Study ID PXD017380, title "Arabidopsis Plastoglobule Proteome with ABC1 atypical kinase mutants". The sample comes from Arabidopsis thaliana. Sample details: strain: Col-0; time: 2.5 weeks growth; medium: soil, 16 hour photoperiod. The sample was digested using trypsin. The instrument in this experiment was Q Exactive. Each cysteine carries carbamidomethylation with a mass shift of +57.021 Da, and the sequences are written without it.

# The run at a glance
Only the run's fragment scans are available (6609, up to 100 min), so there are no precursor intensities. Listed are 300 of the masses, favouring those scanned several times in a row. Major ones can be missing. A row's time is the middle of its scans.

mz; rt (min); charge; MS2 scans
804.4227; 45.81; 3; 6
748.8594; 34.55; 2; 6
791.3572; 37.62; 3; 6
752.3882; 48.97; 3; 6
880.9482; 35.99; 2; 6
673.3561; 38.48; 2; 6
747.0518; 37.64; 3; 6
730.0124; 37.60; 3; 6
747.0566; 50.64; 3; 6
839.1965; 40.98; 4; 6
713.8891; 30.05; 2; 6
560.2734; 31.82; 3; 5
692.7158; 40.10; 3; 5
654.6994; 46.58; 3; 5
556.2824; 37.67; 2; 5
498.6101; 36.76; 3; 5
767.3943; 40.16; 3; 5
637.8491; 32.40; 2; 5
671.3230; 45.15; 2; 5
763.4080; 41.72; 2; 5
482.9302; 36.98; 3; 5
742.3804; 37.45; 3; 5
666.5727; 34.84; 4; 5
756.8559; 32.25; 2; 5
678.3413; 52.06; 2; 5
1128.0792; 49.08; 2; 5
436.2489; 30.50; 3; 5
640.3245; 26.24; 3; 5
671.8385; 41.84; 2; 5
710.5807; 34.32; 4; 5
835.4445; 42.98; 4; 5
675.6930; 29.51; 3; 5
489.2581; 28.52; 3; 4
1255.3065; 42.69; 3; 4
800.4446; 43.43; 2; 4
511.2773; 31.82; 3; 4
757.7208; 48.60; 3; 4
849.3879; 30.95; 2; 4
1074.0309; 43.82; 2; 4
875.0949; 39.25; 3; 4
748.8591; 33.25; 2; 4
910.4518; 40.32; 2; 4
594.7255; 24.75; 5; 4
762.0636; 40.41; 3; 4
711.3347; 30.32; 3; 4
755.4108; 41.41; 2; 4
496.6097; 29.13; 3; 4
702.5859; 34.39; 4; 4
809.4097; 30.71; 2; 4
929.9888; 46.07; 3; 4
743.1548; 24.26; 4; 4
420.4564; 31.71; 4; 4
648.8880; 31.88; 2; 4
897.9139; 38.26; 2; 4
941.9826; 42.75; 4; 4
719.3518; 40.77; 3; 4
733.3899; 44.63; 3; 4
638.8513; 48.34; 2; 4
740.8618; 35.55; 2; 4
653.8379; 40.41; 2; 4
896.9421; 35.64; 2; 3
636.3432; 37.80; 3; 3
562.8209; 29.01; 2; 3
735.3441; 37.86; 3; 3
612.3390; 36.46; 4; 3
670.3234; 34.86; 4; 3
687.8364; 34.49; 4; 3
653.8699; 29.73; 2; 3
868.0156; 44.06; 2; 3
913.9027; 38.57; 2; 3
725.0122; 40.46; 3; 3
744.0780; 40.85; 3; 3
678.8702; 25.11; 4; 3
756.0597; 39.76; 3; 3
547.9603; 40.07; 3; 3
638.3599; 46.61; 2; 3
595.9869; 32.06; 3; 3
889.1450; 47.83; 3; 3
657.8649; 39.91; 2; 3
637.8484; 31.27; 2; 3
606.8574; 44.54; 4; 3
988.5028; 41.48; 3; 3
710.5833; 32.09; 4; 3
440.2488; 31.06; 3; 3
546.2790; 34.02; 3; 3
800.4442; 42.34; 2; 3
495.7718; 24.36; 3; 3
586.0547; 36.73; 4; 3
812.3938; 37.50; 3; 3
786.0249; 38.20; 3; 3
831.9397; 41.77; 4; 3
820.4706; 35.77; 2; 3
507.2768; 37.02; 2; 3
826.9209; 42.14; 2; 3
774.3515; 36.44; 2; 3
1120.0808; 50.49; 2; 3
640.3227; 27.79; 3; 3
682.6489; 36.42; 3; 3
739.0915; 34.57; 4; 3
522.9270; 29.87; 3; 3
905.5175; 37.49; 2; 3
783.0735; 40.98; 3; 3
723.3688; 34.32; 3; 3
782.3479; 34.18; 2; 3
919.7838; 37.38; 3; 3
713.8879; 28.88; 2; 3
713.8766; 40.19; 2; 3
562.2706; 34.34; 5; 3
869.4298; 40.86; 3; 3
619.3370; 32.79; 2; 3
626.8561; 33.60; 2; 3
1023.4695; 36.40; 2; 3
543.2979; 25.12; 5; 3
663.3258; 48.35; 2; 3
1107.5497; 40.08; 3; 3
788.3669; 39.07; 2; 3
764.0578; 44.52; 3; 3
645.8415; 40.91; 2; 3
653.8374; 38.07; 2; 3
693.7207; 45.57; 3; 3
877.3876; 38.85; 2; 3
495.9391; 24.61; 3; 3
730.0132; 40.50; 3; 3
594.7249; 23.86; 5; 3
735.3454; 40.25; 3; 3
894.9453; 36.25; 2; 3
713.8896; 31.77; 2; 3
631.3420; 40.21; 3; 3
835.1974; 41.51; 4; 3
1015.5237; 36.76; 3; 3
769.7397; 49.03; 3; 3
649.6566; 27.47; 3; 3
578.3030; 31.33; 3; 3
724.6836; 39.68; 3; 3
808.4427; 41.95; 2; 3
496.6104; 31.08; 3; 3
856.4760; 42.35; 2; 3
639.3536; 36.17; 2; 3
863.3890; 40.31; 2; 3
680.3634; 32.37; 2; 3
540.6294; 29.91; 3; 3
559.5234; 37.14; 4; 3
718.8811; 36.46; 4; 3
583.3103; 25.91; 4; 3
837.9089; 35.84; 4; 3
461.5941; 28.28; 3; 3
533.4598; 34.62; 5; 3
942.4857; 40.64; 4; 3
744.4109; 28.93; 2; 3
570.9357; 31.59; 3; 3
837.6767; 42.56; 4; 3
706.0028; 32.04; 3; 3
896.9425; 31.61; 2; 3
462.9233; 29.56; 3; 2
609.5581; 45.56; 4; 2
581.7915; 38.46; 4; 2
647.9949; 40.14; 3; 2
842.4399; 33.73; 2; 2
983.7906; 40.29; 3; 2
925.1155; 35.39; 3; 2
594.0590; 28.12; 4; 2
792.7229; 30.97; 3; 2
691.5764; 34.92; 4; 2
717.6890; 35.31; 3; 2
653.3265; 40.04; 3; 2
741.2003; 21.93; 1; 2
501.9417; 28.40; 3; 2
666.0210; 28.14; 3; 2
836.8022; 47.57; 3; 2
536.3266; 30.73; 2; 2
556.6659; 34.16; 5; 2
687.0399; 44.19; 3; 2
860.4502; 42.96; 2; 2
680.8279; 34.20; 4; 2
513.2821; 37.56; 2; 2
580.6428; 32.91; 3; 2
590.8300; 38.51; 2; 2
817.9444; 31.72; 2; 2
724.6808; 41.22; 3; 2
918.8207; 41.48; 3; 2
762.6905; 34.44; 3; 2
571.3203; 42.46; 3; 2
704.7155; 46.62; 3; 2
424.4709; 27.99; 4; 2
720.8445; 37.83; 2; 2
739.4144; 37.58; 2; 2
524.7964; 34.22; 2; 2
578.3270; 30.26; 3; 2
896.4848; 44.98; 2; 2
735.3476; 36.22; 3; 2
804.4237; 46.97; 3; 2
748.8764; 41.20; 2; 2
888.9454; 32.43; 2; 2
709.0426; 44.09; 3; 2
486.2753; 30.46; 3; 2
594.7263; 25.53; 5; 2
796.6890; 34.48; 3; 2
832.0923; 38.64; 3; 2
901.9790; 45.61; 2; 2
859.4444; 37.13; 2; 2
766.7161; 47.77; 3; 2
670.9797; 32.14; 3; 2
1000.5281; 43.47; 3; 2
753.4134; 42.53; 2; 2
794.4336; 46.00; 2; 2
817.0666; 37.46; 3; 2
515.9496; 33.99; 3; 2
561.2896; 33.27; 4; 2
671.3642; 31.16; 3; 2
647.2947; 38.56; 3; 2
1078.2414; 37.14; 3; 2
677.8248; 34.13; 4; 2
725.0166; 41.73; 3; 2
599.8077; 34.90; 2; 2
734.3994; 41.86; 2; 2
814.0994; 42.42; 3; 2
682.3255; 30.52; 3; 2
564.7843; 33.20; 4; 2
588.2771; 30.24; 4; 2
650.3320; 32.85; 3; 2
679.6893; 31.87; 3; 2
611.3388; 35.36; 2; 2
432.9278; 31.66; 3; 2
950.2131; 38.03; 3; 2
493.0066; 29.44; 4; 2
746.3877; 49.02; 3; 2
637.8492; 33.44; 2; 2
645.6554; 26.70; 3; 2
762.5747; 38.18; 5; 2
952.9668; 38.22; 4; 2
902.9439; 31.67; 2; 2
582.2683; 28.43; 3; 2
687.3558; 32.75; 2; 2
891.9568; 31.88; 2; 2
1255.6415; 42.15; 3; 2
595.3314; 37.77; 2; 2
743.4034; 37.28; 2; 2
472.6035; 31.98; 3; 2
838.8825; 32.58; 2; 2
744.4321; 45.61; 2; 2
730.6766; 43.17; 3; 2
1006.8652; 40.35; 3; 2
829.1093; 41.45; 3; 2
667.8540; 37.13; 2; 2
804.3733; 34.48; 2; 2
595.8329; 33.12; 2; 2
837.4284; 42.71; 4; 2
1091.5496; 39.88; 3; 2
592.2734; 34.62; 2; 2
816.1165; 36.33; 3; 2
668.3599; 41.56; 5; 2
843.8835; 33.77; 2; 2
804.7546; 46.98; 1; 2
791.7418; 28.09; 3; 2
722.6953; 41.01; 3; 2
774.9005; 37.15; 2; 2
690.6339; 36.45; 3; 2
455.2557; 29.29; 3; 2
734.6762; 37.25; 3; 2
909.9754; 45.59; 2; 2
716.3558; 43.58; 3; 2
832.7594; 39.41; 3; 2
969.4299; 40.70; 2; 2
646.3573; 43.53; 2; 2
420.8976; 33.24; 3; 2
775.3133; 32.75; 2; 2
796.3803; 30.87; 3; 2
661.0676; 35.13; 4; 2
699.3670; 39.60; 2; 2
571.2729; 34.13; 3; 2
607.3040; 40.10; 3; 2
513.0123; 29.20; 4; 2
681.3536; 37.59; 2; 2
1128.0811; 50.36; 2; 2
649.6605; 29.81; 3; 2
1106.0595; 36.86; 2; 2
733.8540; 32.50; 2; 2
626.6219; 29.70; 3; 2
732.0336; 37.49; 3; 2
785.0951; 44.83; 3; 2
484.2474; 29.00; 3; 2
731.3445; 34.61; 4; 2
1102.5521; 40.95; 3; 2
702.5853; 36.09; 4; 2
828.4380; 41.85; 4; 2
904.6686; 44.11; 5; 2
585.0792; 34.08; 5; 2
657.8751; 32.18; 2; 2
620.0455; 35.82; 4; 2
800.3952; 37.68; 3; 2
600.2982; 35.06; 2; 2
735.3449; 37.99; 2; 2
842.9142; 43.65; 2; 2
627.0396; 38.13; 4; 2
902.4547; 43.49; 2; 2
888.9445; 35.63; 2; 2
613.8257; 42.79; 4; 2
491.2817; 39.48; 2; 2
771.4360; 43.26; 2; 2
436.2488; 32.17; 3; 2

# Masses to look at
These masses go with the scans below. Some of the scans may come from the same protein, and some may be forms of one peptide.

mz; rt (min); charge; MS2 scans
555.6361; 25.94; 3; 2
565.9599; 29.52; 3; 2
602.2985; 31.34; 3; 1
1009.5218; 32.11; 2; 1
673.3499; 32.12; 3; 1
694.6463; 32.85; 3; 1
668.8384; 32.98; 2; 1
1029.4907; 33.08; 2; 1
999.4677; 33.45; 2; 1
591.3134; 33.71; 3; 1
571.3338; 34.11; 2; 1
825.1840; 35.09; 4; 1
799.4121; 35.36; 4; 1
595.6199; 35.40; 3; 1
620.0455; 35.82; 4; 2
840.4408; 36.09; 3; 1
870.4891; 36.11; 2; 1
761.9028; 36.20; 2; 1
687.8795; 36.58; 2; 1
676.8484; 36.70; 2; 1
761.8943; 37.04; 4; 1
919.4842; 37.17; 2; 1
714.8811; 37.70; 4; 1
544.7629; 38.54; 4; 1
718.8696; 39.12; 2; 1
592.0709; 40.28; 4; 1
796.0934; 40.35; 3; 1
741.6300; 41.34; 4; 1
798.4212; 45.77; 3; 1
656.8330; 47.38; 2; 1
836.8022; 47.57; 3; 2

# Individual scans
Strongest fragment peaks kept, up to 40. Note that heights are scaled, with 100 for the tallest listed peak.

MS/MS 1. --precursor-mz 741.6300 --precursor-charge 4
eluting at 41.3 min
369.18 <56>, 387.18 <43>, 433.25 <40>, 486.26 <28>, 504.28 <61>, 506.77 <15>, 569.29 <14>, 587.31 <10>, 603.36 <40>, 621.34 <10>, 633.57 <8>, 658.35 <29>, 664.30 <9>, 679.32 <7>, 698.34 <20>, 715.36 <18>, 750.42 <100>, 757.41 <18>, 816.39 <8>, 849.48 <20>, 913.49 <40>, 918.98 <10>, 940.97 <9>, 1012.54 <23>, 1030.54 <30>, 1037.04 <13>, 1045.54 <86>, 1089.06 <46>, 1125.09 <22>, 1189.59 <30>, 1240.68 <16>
Candidate: (ac)-ASSVVTEASPTNLNSKEEDLVFVAGATGK (outside chance)
Peak identities: 433.25 -> y5, 504.28 -> y6, 603.36 -> y7, 750.42 -> y8, 849.48 -> y9, 1045.54 -> y20(2+), 1089.06 -> y21(2+), 387.18 -> b4, 486.26 -> b5, 587.31 -> b6, 1189.59 -> y12-17, 1037.04 -> y20-17(2+), 369.18 -> b4-18, 569.29 -> b6-18, 698.34 -> b7-18

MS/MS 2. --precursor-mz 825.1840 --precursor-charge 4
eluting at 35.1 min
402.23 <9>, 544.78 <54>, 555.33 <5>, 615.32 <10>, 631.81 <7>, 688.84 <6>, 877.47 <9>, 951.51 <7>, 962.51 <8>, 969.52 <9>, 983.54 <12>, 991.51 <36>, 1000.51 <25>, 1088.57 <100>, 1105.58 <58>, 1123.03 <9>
Candidate: PRPLSPYASYEDLKPPTSPIPNSTTSVSPAK (uncertain)
Peak identities: 402.23 -> y4, 877.47 -> y9, 991.51 -> y10, 1088.57 -> y11, 544.78 -> y11(2+), 969.52 -> b9, 688.84 -> b12(2+), 1000.51 -> b18(2+), 1105.58 -> b20(2+), 951.51 -> b9-18

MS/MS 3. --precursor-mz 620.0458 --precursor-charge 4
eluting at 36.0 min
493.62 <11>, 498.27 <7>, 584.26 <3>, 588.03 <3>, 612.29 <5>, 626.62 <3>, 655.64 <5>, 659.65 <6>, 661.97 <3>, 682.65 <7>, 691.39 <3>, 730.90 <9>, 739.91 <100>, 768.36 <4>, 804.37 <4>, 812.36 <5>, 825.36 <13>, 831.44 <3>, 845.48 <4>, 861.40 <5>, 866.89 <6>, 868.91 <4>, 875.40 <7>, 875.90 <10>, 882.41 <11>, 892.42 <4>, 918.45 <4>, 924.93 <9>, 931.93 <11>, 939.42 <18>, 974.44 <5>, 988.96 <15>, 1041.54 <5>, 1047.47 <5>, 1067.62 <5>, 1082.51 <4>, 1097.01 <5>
Candidate: unassigned

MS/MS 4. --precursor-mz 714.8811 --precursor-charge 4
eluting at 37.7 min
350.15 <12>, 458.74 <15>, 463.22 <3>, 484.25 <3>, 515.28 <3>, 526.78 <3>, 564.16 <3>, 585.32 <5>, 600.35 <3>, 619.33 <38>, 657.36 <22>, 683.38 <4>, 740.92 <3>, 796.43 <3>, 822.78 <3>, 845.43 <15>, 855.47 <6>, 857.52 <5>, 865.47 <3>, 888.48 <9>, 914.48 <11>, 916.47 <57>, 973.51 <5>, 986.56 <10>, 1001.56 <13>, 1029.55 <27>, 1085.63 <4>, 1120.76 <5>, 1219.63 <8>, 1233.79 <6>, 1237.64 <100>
Candidate: MRPLSPYAIYADLKPPTSPTPASTGPK (probable)
Peak identities: 657.36 -> y7, 1237.64 -> y13, 619.33 -> y13(2+), 683.38 -> y14(2+), 914.48 -> y18(2+), 585.32 -> b5, 845.43 -> b7, 916.47 -> b8, 458.74 -> b8(2+), 1029.55 -> b9, 515.28 -> b9(2+), 1219.63 -> y13-18, 888.48 -> a8, 1001.56 -> a9, 463.22 -> IYAD internal

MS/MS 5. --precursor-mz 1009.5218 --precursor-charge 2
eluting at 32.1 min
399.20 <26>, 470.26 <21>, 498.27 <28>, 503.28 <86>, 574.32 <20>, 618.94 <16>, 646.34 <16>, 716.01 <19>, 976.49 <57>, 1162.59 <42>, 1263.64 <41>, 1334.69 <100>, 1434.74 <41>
Candidate: SVPETAVATSVTETAAPATSK (probable)
Peak identities: 503.28 -> y5, 574.32 -> y6, 976.49 -> y10, 1162.59 -> y12, 1263.64 -> y13, 1334.69 -> y14

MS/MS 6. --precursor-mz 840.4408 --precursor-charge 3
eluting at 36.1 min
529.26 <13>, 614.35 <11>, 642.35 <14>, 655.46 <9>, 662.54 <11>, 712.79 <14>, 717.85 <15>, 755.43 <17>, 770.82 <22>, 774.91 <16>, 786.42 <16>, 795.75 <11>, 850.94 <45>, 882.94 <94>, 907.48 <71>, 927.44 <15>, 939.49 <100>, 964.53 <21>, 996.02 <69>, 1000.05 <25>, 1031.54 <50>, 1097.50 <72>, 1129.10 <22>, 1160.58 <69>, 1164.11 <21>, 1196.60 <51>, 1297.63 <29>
Candidate: KAEEALIESGLNYAIVRP(ox)GGMER (uncertain) / KAEEALIESGLNYAIVRPGGM(ox)ER (outside chance)
Localization is not certain.
Peak identities, taking the likeliest candidate: 774.91 -> y14(2+), 882.94 -> y16(2+), 939.49 -> y17(2+), 996.02 -> y18(2+), 1031.54 -> y19(2+), 1160.58 -> y21(2+), 529.26 -> b5, 642.35 -> b6, 755.43 -> b7, 614.35 -> a6

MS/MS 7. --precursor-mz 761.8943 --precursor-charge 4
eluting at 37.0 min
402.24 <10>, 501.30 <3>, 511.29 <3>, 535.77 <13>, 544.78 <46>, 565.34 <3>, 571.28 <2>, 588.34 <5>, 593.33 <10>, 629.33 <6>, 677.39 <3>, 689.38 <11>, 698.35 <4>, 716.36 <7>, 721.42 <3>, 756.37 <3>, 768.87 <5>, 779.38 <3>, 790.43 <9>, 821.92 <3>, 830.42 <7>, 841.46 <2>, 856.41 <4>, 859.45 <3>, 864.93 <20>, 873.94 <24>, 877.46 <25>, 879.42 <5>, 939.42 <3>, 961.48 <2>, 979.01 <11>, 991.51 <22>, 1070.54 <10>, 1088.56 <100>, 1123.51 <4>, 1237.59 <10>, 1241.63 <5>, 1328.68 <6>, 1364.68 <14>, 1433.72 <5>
Candidate: PLSPYASYEDLKPPTSPIPNSTTSVSPAK (secure)
Peak identities: 402.24 -> y4, 501.30 -> y5, 588.34 -> y6, 689.38 -> y7, 790.43 -> y8, 877.46 -> y9, 991.51 -> y10, 1088.56 -> y11, 544.78 -> y11(2+), 629.33 -> b6, 716.36 -> b7, 879.42 -> b8, 1123.51 -> b10, 1364.68 -> b12, 830.42 -> b15(2+), 873.94 -> b16(2+), 979.01 -> b18(2+), 859.45 -> y9-18, 1070.54 -> y11-18, 535.77 -> y11-18(2+), 698.35 -> b7-18, 864.93 -> b16-18(2+), 593.33 -> PPTSPI internal

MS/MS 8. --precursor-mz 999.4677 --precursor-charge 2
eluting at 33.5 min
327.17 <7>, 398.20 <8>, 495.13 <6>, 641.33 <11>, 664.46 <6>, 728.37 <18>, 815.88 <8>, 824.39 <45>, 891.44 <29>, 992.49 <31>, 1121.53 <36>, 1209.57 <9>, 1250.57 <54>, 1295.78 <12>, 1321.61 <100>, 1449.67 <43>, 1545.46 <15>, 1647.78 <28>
Candidate: GYDVGQKEECLGICEIK (uncertain) / GYDVGQKEECLGLCEIK (uncertain)
Leucine and isoleucine cannot be told apart here.
Peak identities, taking the likeliest candidate: 992.49 -> y8, 1121.53 -> y9, 1250.57 -> y10, 1449.67 -> b13

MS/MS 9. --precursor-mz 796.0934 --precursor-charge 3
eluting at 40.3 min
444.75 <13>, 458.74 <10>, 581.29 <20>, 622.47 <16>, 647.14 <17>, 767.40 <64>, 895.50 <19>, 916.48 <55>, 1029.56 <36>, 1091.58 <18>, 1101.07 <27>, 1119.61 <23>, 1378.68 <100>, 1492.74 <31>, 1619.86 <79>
Compared with scan 4, this peptide measures about 470.24 Da lighter. Shared peaks include scan 4's b8, b8(2+) and b9. Shifted by that mass: scan 4's y13 to 767.40 (y8 here).
Candidate: MRPLSPYAIYADLKPPTSPTPA (uncertain)
Peak identities: 767.40 -> y8, 895.50 -> y9, 916.48 -> b8, 458.74 -> b8(2+), 1029.56 -> b9, 1378.68 -> b12, 1619.86 -> b14, 1119.61 -> y21-17(2+), 1091.58 -> b20-18(2+)

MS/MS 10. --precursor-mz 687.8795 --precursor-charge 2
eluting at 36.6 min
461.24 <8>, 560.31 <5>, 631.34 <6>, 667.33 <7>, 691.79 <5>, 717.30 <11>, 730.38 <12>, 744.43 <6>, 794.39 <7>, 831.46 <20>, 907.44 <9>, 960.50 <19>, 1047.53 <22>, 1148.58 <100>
Candidate: LITSESIEVLDR (probable)
Peak identities: 631.34 -> y5, 831.46 -> y7, 960.50 -> y8, 1047.53 -> y9, 1148.58 -> y10, 744.43 -> b7

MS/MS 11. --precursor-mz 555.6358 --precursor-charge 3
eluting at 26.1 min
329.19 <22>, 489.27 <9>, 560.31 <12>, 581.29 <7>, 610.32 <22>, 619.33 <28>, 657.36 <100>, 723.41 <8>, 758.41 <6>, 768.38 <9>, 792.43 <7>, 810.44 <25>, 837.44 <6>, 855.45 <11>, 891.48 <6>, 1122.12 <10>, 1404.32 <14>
Candidate: ADLKPPTSPTPASTGPK (probable)
Peak identities: 489.27 -> y5, 560.31 -> y6, 657.36 -> y7, 329.19 -> y7(2+), 758.41 -> y8, 855.45 -> y9, 619.33 -> y13(2+), 723.41 -> b7, 810.44 -> b8, 837.44 -> y9-18, 610.32 -> y13-18(2+), 792.43 -> b8-18, 581.29 -> PPTSPT internal

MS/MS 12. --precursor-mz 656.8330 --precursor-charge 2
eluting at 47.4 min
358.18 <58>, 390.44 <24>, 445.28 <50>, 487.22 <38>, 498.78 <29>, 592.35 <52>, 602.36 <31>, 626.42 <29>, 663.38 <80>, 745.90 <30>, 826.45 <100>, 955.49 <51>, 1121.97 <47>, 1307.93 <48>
Candidate: (pyro)-QFVEYAFGQLK (secure)
Peak identities: 445.28 -> y4, 592.35 -> y5, 663.38 -> y6, 826.45 -> y7, 955.49 -> y8, 358.18 -> b3, 487.22 -> b4

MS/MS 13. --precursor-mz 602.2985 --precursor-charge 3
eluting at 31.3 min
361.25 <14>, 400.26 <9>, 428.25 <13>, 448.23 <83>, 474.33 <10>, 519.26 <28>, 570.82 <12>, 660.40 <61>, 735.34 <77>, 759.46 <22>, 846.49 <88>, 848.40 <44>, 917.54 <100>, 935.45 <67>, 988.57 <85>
Candidate: VSAGLAENQSLSEAWS(fo)K (outside chance)
Peak identities: 448.23 -> y3, 519.26 -> y4, 735.34 -> y6, 848.40 -> y7, 935.45 -> y8, 428.25 -> b5, 400.26 -> a5

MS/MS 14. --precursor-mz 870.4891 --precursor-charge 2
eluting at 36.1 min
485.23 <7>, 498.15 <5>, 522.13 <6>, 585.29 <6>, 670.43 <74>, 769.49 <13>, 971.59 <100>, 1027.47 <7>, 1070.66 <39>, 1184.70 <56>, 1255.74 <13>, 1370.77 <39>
Candidate: LAGQDANVTTVPVSVLR (probable)
Peak identities: 670.43 -> y6, 769.49 -> y7, 971.59 -> y9, 1070.66 -> y10, 1184.70 -> y11, 1255.74 -> y12, 1370.77 -> y13, 485.23 -> b5

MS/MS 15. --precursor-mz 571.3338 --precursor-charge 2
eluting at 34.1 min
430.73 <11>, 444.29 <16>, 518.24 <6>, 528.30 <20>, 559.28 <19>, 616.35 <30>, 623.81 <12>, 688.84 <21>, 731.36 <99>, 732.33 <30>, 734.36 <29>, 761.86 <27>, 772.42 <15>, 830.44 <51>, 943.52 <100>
Candidate: VVLVDGDGIVR (secure)
Peak identities: 444.29 -> y4, 616.35 -> y6, 830.44 -> y8, 943.52 -> y9

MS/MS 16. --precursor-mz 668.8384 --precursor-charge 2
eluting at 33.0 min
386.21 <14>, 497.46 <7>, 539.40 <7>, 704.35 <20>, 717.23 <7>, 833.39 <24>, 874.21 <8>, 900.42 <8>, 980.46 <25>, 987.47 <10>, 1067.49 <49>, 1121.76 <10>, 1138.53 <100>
Candidate: VVASFEGNFPNR (probable)
Peak identities: 704.35 -> y6, 833.39 -> y7, 980.46 -> y8, 1067.49 -> y9, 1138.53 -> y10

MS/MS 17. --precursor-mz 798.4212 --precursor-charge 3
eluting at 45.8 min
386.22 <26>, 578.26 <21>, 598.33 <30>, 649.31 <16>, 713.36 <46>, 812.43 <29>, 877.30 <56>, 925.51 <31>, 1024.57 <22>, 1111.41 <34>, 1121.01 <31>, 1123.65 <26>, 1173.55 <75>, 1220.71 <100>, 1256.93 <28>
Candidate: RM(ox)PTFFETFPVVLVDGD(-h2o)GIVR (outside chance)
Peak identities: 598.33 -> y6, 713.36 -> y7, 812.43 -> y8, 925.51 -> y9, 1024.57 -> y10, 1123.65 -> y11, 1220.71 -> y12, 649.31 -> b5, 1173.55 -> b9

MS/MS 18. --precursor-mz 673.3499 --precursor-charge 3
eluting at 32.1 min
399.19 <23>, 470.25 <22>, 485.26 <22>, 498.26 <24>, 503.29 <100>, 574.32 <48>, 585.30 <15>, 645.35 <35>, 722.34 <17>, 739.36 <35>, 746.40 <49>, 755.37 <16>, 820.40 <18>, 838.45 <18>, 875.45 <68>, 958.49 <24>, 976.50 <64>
The same neutral mass as scan 5, in a different charge state and at about the same time. Recurring here: scan 5's y5, y6 and y10.
Candidate: SVPETAVATSVTETAAPATSK (probable)
Peak identities: 503.29 -> y5, 574.32 -> y6, 645.35 -> y7, 746.40 -> y8, 875.45 -> y9, 976.50 -> y10, 585.30 -> b6, 485.26 -> y5-18, 958.49 -> y10-18, 838.45 -> b9-18, 498.26 -> PETAV internal

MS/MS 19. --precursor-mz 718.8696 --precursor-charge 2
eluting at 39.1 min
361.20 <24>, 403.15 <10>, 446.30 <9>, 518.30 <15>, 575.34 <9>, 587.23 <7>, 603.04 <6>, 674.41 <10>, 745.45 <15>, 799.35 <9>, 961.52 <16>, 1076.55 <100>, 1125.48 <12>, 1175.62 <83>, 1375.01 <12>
Candidate: NFVDSEAVESVLK (secure)
Peak identities: 446.30 -> y4, 575.34 -> y5, 674.41 -> y6, 745.45 -> y7, 961.52 -> y9, 1076.55 -> y10, 1175.62 -> y11

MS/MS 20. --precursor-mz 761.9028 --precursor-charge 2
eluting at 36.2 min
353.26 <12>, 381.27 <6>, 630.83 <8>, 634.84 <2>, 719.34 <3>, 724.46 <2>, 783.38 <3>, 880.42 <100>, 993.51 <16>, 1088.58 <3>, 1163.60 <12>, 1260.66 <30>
Candidate: YVPGLIPSTYGAER (probable)
Peak identities: 783.38 -> y7, 880.42 -> y8, 993.51 -> y9, 1163.60 -> y11, 1260.66 -> y12, 630.83 -> y12(2+), 1088.58 -> y10-18

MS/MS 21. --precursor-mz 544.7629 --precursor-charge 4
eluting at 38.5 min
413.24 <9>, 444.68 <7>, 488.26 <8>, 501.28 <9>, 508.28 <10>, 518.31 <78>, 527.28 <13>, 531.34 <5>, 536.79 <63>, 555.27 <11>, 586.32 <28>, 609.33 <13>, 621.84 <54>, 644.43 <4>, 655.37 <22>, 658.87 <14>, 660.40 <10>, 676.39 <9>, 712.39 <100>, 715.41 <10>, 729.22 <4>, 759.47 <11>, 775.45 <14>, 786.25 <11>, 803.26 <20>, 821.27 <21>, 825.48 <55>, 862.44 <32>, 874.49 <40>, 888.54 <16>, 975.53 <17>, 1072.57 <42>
Candidate: AGSM(ox)DNGDGIAVGW(kyn)LGHPVFR (uncertain)
Peak identities: 518.31 -> y4, 655.37 -> y5, 712.39 -> y6, 825.48 -> y7, 413.24 -> y7(2+), 508.28 -> y8(2+), 1072.57 -> y9, 536.79 -> y9(2+), 586.32 -> y10(2+), 621.84 -> y11(2+), 821.27 -> b9, 501.28 -> y4-17, 803.26 -> b9-18

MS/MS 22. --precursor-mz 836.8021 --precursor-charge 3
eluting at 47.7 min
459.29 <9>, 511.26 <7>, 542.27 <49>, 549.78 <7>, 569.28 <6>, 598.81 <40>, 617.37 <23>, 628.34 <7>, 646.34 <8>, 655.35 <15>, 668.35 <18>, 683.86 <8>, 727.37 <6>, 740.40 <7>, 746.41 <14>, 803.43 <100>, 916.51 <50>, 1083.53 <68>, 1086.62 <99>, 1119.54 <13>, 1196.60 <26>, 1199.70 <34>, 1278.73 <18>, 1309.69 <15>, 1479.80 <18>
Candidate: LGHNFVGTEQILLGLIGEGTGIAAK (secure)
Peak identities: 459.29 -> y5, 617.37 -> y7, 746.41 -> y8, 803.43 -> y9, 916.51 -> y10, 1086.62 -> y12, 1199.70 -> y13, 569.28 -> b5, 668.35 -> b6, 1083.53 -> b10, 542.27 -> b10(2+), 1196.60 -> b11, 598.81 -> b11(2+), 1309.69 -> b12, 655.35 -> b12(2+), 1479.80 -> b14, 740.40 -> b14(2+), 646.34 -> b12-18(2+)

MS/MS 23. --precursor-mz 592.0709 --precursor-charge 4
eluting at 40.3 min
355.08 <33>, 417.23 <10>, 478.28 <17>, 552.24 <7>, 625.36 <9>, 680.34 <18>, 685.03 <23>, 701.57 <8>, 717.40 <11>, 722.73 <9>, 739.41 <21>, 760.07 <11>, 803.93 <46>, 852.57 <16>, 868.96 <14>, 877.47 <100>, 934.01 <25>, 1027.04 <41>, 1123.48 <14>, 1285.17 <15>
Candidate: AQLGEIFELDRATLKSDGVFR (probable)
Peak identities: 478.28 -> y4, 680.34 -> y6, 625.36 -> y11(2+), 739.41 -> y13(2+), 803.93 -> y14(2+), 877.47 -> y15(2+), 934.01 -> y16(2+), 1027.04 -> y18(2+), 685.03 -> y18(3+), 722.73 -> y19(3+), 868.96 -> y15-17(2+)

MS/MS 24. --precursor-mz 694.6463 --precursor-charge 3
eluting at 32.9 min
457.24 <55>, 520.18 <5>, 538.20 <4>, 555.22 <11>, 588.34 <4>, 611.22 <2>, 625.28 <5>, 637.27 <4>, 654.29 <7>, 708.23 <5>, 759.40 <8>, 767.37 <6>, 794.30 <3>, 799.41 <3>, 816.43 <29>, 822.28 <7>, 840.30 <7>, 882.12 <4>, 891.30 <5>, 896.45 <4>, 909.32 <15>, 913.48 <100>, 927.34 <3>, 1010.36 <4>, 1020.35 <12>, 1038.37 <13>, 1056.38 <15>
Candidate: EAASVEDNSELPGGNNDVLK and an aluminium ion in place of three protons (+23.958 Da), position not fixed by the fragments (uncertain)
Peak identities: 588.34 -> y5, 759.40 -> y7, 816.43 -> y8, 913.48 -> y9, 457.24 -> y9(2+), 611.22 -> b6, 840.30 -> b8, 927.34 -> b9, 1056.38 -> b10, 799.41 -> y8-17, 896.45 -> y9-17, 708.23 -> b7-18, 822.28 -> b8-18, 909.32 -> b9-18, 1038.37 -> b10-18, 555.22 -> PGGNND internal

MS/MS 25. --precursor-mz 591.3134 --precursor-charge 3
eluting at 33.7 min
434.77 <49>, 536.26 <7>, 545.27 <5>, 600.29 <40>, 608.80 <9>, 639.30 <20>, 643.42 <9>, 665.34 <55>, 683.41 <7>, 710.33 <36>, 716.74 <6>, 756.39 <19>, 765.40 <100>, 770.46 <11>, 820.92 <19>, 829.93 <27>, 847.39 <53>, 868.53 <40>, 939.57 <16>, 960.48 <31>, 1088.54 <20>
Candidate: LESLLQQLHASSSSSGK (secure)
Peak identities: 639.30 -> y7, 710.33 -> y8, 847.39 -> y9, 960.48 -> y10, 1088.54 -> y11, 608.80 -> y12(2+), 665.34 -> y13(2+), 765.40 -> y15(2+), 829.93 -> y16(2+), 536.26 -> y11-17(2+), 600.29 -> y12-17(2+), 756.39 -> y15-18(2+), 820.92 -> y16-18(2+)

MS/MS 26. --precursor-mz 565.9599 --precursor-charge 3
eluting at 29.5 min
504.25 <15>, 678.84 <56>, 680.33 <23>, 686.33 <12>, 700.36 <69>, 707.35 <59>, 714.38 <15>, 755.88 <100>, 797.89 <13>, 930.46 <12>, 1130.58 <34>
Candidate: GKPGPESLTDKYFEK (probable)
Peak identities: 714.38 -> y5, 930.46 -> y7, 1130.58 -> y9, 678.84 -> y11(2+), 707.35 -> y12(2+), 755.88 -> y13(2+), 504.25 -> y13(3+)

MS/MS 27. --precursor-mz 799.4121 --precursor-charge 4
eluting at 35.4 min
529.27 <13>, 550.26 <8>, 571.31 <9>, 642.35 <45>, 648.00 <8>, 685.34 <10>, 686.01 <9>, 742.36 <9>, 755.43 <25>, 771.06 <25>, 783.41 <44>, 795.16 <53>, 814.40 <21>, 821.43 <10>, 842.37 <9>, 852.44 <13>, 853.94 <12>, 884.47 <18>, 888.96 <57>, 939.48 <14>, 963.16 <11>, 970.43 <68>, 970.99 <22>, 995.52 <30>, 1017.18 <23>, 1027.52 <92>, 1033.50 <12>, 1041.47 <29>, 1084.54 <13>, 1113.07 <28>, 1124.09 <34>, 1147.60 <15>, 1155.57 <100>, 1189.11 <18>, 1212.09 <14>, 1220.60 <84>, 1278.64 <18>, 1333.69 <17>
Candidate: KAEEALIESGLNYAIVRPGGM(ox)ERPTDAYK (uncertain)
Peak identities: 888.96 -> y16(2+), 1027.52 -> y18(2+), 685.34 -> y18(3+), 771.06 -> y21(3+), 1220.60 -> y22(2+), 1333.69 -> y24(2+), 529.27 -> b5, 642.35 -> b6, 755.43 -> b7, 884.47 -> b8, 571.31 -> b11(2+), 995.52 -> y18-64(2+), 1212.09 -> y22-17(2+), 783.41 -> prec-64(4+), 795.16 -> prec-17(4+)

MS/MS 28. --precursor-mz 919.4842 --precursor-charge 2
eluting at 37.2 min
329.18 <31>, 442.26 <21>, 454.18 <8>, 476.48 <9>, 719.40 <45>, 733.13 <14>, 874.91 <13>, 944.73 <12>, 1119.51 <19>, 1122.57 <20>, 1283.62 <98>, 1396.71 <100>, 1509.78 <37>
Candidate: NTLLIM(diox)TSNVGSSVIEK (outside chance)
Peak identities: 719.40 -> y7, 1283.62 -> y12, 1396.71 -> y13, 1509.78 -> y14, 442.26 -> b4

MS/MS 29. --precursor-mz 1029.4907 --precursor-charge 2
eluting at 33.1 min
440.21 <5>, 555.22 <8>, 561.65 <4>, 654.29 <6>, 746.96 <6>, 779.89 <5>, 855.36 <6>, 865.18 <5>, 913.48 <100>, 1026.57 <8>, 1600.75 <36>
Candidate: EAASVEDNSELPGGNNDVLK (uncertain)
Peak identities: 913.48 -> y9, 1026.57 -> y10, 1600.75 -> y15, 440.21 -> b5-18, 555.22 -> PGGNND internal

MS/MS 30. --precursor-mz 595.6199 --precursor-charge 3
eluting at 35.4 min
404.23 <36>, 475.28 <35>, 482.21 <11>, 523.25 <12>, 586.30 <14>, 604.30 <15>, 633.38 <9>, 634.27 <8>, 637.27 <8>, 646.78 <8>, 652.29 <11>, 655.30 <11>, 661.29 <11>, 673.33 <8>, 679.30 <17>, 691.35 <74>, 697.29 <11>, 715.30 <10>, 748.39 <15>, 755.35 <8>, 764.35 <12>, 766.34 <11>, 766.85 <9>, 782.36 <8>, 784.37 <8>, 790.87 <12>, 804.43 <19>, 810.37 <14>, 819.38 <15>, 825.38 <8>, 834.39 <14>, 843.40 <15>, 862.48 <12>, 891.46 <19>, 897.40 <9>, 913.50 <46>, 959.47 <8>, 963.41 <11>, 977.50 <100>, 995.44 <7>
Candidate: VSAGLAENQSLSEAWAK plus an aluminium ion in place of three protons (+23.958 Da), site not determined (probable)
Peak identities: 404.23 -> y3, 475.28 -> y4, 604.30 -> y5, 691.35 -> y6, 804.43 -> y7, 891.46 -> y8, 679.30 -> y12(2+), 764.35 -> y14(2+), 843.40 -> y16(2+), 652.29 -> b7, 766.34 -> b8, 586.30 -> y5-18, 673.33 -> y6-18, 755.35 -> y14-18(2+), 790.87 -> y15-18(2+), 834.39 -> y16-18(2+), 634.27 -> b7-18, 963.41 -> b10-18

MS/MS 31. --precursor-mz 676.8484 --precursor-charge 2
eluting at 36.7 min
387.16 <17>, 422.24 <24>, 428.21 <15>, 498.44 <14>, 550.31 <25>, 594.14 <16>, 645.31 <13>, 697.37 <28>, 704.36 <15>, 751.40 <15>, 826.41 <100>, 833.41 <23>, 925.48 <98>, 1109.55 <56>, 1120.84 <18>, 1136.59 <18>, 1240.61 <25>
Candidate: LDAQVEFGAFQK (probable)
Peak identities: 422.24 -> y3, 550.31 -> y5, 697.37 -> y6, 826.41 -> y7, 925.48 -> y8, 428.21 -> b4

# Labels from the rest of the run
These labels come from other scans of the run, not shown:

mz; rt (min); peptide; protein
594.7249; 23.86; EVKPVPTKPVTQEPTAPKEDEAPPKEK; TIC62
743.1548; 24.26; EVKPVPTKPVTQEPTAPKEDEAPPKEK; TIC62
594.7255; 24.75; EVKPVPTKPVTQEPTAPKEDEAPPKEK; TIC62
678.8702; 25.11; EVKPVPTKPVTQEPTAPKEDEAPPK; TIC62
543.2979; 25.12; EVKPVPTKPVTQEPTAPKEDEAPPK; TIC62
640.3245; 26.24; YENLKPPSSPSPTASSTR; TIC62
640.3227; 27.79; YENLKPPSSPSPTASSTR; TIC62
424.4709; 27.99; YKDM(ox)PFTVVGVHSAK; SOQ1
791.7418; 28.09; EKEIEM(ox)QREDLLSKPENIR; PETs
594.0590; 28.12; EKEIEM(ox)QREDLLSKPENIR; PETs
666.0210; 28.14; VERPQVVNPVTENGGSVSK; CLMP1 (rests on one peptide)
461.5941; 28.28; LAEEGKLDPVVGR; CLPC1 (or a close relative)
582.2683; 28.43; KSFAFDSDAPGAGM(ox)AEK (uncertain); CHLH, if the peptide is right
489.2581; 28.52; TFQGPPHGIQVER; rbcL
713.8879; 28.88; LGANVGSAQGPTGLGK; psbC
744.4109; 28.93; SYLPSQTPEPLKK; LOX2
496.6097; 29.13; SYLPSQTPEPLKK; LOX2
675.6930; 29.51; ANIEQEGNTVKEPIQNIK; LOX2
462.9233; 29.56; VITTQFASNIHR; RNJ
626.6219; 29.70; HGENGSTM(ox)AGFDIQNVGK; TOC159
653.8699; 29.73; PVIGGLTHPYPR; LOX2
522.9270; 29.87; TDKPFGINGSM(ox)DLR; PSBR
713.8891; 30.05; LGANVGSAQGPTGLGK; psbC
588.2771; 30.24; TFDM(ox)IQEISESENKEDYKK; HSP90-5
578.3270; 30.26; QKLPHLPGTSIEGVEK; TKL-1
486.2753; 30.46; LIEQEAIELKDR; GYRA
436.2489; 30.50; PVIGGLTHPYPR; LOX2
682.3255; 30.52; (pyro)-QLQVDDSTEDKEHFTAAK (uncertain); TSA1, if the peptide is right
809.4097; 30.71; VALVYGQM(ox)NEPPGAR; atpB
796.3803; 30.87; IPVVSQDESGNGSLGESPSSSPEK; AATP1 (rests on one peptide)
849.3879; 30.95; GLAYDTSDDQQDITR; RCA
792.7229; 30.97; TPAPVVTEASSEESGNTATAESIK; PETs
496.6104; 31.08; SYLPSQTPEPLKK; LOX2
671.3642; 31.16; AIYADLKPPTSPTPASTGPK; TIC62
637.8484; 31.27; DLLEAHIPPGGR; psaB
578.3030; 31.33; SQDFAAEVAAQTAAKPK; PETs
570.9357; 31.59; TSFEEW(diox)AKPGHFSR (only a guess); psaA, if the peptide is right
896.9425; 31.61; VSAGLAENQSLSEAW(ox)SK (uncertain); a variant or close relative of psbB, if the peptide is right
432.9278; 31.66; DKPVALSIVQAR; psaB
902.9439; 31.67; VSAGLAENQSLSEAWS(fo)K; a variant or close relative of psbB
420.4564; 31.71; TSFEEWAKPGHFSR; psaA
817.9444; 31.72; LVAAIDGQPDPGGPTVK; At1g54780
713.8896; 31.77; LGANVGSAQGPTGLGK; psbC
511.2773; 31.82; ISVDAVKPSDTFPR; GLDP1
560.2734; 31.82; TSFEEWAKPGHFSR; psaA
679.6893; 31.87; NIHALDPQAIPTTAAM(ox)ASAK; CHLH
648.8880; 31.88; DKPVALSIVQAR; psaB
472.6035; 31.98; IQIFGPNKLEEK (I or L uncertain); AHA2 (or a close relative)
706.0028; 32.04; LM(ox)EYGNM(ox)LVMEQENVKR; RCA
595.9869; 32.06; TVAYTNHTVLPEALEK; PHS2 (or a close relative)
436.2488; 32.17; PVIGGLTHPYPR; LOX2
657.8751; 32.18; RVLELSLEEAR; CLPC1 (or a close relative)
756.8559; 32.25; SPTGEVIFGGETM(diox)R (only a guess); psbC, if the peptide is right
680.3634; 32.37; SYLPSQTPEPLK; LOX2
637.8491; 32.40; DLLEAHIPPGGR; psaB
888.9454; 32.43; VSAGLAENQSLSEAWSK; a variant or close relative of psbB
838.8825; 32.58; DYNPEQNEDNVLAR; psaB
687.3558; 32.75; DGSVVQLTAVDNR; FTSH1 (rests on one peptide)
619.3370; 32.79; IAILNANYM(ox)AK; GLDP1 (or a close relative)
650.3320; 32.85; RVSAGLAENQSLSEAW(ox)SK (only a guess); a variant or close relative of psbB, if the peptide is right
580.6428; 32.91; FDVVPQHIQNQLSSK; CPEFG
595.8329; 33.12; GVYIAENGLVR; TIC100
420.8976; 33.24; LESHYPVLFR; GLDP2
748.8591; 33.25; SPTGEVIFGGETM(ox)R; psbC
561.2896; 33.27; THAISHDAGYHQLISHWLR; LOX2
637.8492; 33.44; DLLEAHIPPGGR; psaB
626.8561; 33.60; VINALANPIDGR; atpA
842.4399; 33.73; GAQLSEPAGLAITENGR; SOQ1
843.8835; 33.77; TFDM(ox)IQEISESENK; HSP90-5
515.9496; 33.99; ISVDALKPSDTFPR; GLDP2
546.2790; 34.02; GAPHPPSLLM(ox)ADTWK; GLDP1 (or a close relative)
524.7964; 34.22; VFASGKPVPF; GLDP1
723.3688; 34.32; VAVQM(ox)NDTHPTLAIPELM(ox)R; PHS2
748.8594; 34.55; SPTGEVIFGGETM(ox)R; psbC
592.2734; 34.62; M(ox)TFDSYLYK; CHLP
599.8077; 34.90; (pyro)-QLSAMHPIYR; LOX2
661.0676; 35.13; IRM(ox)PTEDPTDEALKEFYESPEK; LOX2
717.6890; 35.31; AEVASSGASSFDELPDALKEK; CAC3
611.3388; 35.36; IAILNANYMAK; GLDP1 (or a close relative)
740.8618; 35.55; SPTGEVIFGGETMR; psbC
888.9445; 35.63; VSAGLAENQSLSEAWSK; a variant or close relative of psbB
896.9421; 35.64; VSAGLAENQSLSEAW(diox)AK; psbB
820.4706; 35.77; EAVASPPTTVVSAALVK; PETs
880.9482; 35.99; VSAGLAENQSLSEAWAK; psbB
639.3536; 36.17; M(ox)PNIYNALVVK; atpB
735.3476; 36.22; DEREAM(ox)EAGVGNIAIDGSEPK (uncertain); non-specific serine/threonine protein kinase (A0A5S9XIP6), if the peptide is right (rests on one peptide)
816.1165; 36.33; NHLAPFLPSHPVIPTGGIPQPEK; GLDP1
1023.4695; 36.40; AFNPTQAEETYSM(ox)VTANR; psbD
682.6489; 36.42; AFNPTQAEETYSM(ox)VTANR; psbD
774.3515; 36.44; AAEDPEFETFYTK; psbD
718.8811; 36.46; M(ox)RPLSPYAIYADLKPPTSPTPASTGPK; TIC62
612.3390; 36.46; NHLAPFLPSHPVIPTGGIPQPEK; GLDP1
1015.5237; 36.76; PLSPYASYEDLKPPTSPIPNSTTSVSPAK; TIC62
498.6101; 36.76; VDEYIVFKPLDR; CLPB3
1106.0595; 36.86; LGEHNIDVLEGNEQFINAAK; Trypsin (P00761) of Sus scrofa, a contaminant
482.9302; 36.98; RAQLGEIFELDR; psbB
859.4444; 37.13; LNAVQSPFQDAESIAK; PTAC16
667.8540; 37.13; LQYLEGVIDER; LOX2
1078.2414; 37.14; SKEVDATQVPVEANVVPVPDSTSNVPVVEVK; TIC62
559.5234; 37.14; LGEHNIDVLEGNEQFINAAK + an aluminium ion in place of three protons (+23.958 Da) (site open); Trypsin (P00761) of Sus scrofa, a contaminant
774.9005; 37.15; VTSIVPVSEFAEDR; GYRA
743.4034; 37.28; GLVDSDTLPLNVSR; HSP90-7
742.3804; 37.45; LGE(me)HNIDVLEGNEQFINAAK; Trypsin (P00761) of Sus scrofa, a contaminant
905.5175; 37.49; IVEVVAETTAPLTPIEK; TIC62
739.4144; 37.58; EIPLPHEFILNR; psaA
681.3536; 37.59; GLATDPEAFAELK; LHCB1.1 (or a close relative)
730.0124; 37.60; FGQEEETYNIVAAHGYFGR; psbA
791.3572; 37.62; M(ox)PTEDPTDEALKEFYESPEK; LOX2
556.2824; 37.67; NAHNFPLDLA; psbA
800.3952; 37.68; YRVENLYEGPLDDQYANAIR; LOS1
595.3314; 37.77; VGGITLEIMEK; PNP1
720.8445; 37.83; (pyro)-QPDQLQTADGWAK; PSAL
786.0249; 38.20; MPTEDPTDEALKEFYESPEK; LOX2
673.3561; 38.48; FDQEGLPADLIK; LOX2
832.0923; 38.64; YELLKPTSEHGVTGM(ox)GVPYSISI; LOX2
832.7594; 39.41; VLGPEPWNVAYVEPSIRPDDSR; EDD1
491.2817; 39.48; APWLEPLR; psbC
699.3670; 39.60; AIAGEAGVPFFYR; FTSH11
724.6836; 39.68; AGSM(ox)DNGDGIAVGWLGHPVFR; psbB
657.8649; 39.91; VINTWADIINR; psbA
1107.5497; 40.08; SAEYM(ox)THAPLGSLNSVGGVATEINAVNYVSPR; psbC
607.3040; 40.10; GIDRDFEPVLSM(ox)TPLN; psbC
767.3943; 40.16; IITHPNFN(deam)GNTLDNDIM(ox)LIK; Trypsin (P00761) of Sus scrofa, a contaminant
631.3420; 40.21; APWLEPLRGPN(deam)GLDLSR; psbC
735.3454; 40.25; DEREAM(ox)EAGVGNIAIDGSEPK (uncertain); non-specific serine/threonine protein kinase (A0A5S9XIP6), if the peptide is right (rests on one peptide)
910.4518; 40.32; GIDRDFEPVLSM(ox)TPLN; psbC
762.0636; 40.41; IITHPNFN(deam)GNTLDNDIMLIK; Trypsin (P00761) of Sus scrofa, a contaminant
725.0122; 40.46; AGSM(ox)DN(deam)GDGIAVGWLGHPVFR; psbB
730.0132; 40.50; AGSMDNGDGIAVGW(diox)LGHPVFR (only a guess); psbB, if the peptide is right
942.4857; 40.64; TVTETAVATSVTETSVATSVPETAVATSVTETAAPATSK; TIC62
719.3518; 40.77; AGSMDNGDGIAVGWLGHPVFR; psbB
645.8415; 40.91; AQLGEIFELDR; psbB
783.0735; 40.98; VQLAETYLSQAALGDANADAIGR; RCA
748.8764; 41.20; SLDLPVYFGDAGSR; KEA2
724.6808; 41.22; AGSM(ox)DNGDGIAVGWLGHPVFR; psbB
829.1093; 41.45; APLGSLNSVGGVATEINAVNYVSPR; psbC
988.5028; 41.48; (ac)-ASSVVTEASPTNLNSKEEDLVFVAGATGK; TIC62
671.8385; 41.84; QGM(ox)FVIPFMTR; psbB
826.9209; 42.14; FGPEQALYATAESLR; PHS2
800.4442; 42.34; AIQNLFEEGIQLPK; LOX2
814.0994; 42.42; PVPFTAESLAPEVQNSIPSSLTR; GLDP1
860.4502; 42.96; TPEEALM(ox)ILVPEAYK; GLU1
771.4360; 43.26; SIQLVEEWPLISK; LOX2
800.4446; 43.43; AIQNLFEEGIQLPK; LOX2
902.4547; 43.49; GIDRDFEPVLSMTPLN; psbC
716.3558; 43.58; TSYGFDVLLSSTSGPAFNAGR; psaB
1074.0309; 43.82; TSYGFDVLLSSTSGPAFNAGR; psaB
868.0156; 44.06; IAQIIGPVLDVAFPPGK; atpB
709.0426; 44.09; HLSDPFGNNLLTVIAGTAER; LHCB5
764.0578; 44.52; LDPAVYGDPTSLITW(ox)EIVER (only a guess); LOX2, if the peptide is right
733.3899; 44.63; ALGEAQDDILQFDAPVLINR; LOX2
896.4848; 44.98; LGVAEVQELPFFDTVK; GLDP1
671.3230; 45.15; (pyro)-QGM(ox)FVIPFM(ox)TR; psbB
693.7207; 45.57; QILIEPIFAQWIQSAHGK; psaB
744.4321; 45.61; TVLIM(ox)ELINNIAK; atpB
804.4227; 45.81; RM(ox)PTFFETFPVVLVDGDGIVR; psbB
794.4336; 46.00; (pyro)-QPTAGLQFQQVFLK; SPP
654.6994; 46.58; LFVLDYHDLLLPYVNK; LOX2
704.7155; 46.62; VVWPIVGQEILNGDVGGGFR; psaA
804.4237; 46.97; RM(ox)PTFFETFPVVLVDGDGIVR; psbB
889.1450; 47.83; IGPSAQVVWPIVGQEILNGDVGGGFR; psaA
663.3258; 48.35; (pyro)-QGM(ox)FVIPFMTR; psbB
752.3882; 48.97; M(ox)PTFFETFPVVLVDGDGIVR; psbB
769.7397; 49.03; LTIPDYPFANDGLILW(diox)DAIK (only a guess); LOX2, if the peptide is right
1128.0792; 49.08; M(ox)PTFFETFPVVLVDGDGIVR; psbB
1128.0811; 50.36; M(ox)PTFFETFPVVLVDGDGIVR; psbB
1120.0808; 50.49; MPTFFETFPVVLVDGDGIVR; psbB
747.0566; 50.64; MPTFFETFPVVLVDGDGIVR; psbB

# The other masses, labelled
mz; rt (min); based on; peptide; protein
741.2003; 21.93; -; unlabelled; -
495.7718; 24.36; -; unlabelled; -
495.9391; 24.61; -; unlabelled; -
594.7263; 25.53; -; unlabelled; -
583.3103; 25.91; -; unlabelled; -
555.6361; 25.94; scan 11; ADLKPPTSPTPASTGPK; TIC62
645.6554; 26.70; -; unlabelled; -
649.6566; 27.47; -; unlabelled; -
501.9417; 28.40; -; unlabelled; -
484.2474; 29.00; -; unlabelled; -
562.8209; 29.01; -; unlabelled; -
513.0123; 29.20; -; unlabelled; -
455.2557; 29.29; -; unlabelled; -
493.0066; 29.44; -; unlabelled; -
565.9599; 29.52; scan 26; GKPGPESLTDKYFEK; hypothetical protein (A0A7G2F653)
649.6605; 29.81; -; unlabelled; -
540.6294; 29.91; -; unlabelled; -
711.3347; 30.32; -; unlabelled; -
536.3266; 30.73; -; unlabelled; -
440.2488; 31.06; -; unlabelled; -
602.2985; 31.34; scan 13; VSAGLAENQSLSEAWS(fo)K (only a guess); a variant or close relative of psbB, if the peptide is right
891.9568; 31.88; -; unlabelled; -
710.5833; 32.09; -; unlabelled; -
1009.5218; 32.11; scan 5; SVPETAVATSVTETAAPATSK; TIC62
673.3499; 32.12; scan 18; SVPETAVATSVTETAAPATSK; TIC62
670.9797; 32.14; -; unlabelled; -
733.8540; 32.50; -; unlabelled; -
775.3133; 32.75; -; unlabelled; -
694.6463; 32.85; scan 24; EAASVEDNSELPGGNNDVLK + an aluminium ion in place of three protons (+23.958 Da) (site open) (only a guess); TIC62, if the peptide is right
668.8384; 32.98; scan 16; VVASFEGNFPNR; DRP2A (or a close relative)
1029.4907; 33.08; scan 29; EAASVEDNSELPGGNNDVLK (uncertain); TIC62, if the peptide is right
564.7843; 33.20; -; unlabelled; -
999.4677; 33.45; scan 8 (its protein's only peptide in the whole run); GYDVGQKEECLGICEIK (I or L uncertain); C2 domain-containing protein (A0A654G829) (rests on one peptide)
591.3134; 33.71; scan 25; LESLLQQLHASSSSSGK; hypothetical protein (A0A7G2F653)
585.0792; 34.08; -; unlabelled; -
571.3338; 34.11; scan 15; VVLVDGDGIVR; psbB
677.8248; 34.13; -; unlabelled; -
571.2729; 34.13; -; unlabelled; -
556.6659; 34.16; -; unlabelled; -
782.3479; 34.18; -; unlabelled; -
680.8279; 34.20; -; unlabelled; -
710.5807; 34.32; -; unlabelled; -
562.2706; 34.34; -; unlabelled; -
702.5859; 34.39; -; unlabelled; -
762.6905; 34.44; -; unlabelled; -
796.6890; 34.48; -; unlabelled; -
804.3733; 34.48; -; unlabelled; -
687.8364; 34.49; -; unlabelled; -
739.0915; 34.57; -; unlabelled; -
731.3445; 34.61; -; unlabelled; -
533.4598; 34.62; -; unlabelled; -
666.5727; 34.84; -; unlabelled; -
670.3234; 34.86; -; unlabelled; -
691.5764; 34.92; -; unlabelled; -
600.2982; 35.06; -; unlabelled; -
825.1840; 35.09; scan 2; PRPLSPYASYEDLKPPTSPIPNSTTSVSPAK (uncertain); TIC62, if the peptide is right
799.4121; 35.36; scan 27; KAEEALIESGLNYAIVRPGGM(ox)ERPTDAYK (uncertain); TIC62, if the peptide is right
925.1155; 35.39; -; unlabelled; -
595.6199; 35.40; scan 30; VSAGLAENQSLSEAWAK + an aluminium ion in place of three protons (+23.958 Da) (site open); psbB
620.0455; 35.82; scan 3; unlabelled; -
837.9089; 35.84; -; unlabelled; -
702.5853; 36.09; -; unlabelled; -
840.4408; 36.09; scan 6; KAEEALIESGLNYAIVRP(ox)GGMER (site uncertain); TIC62
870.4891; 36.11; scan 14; LAGQDANVTTVPVSVLR; hypothetical protein (A0A7G2F3G0)
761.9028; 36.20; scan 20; YVPGLIPSTYGAER; hypothetical protein (A0A7G2F653)
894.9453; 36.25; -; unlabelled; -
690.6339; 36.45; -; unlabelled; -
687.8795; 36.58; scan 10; LITSESIEVLDR; hypothetical protein (A0A7G2F653)
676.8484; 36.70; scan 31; LDAQVEFGAFQK; psbB
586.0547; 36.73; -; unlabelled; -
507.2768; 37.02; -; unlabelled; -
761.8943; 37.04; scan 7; PLSPYASYEDLKPPTSPIPNSTTSVSPAK; TIC62
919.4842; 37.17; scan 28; NTLLIM(diox)TSNVGSSVIEK (only a guess); CLPC1 (or a close relative), if the peptide is right
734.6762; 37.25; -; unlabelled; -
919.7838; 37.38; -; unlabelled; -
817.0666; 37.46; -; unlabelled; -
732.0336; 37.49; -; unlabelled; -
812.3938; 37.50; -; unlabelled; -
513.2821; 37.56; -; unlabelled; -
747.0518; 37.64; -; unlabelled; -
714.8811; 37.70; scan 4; MRPLSPYAIYADLKPPTSPTPASTGPK; TIC62
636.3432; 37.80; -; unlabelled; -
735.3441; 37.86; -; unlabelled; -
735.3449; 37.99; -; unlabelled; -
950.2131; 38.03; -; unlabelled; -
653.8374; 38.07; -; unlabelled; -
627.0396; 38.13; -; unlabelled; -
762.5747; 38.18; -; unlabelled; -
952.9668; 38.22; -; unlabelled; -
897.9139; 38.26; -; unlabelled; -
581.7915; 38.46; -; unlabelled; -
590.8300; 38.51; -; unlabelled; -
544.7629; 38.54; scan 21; AGSM(ox)DNGDGIAVGW(kyn)LGHPVFR (only a guess); psbB, if the peptide is right
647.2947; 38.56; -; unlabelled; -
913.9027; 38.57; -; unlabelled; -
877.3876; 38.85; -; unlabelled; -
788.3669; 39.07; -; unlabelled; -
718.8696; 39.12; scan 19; NFVDSEAVESVLK; hypothetical protein (A0A7G2EWY0)
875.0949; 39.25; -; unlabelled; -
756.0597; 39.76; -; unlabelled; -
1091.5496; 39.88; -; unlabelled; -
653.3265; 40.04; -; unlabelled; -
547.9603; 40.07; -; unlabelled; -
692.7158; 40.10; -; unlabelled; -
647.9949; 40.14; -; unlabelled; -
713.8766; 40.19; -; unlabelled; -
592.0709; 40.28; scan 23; AQLGEIFELDRATLKSDGVFR; psbB
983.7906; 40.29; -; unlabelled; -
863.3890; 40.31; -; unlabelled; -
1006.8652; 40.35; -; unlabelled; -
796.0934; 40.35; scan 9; MRPLSPYAIYADLKPPTSPTPA (uncertain); TIC62, if the peptide is right
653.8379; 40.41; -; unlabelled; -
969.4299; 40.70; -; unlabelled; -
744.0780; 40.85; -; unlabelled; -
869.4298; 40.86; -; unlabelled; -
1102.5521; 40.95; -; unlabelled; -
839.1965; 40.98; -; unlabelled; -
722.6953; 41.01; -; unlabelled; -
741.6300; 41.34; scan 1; (ac)-ASSVVTEASPTNLNSKEEDLVFVAGATGK (only a guess); TIC62, if the peptide is right
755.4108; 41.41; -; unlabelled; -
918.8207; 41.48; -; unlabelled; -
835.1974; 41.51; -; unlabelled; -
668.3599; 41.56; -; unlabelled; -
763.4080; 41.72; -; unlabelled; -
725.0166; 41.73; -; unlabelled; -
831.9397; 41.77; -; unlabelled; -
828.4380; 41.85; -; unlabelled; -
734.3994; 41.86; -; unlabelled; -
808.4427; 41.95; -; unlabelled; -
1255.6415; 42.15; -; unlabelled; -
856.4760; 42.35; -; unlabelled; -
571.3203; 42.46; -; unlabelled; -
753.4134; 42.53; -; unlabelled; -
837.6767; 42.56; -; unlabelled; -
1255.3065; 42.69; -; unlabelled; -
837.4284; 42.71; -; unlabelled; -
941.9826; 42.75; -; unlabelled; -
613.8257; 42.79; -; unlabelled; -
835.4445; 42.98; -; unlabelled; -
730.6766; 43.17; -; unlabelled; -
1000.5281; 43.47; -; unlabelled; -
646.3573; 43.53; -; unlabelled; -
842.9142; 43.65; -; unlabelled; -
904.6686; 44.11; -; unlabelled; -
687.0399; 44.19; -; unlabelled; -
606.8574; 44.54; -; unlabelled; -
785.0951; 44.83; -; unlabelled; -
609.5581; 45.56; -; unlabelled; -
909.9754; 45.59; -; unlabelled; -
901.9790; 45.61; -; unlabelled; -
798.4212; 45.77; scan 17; RM(ox)PTFFETFPVVLVDGD(-h2o)GIVR (only a guess); psbB, if the peptide is right
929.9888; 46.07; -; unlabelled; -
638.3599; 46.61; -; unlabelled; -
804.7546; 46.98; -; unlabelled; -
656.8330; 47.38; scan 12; (pyro)-QFVEYAFGQLK; hypothetical protein (A0A7G2EWY0)
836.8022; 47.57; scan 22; LGHNFVGTEQILLGLIGEGTGIAAK; CLPC1 (or a close relative)
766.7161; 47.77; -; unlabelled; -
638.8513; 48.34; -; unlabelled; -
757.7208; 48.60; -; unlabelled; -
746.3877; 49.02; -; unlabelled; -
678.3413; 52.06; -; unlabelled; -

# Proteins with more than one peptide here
- Scans 4, 5, 6, 7, 11 and 18: 5 peptides of Protein TIC 62, chloroplastic (TIC62, Q8H0U5). These scans cover residues 236-258, 376-404 and 509-556 of its 641 residues. Scans 1, 2, 9, 24, 27 and 29 may belong here too.
- Scans 10, 20, 25 and 26: 4 peptides of hypothetical protein (AT9943_LOCUS18461, A0A7G2F653). These scans cover residues 506-517, 705-721, 807-821 and 974-987 of its 1016 residues.
- Scans 12 and 19: 2 peptides of hypothetical protein (AT9943_LOCUS15482, A0A7G2EWY0). These scans cover residues 267-279 and 291-301 of its 875 residues.
- Scans 15, 23, 30 and 31: 4 peptides of Photosystem II CP47 reaction center protein (psbB, P56777). These scans cover residues 288-304, 368-378, 424-444 and 486-497 of its 508 residues. Scans 13, 17 and 21 may belong here too.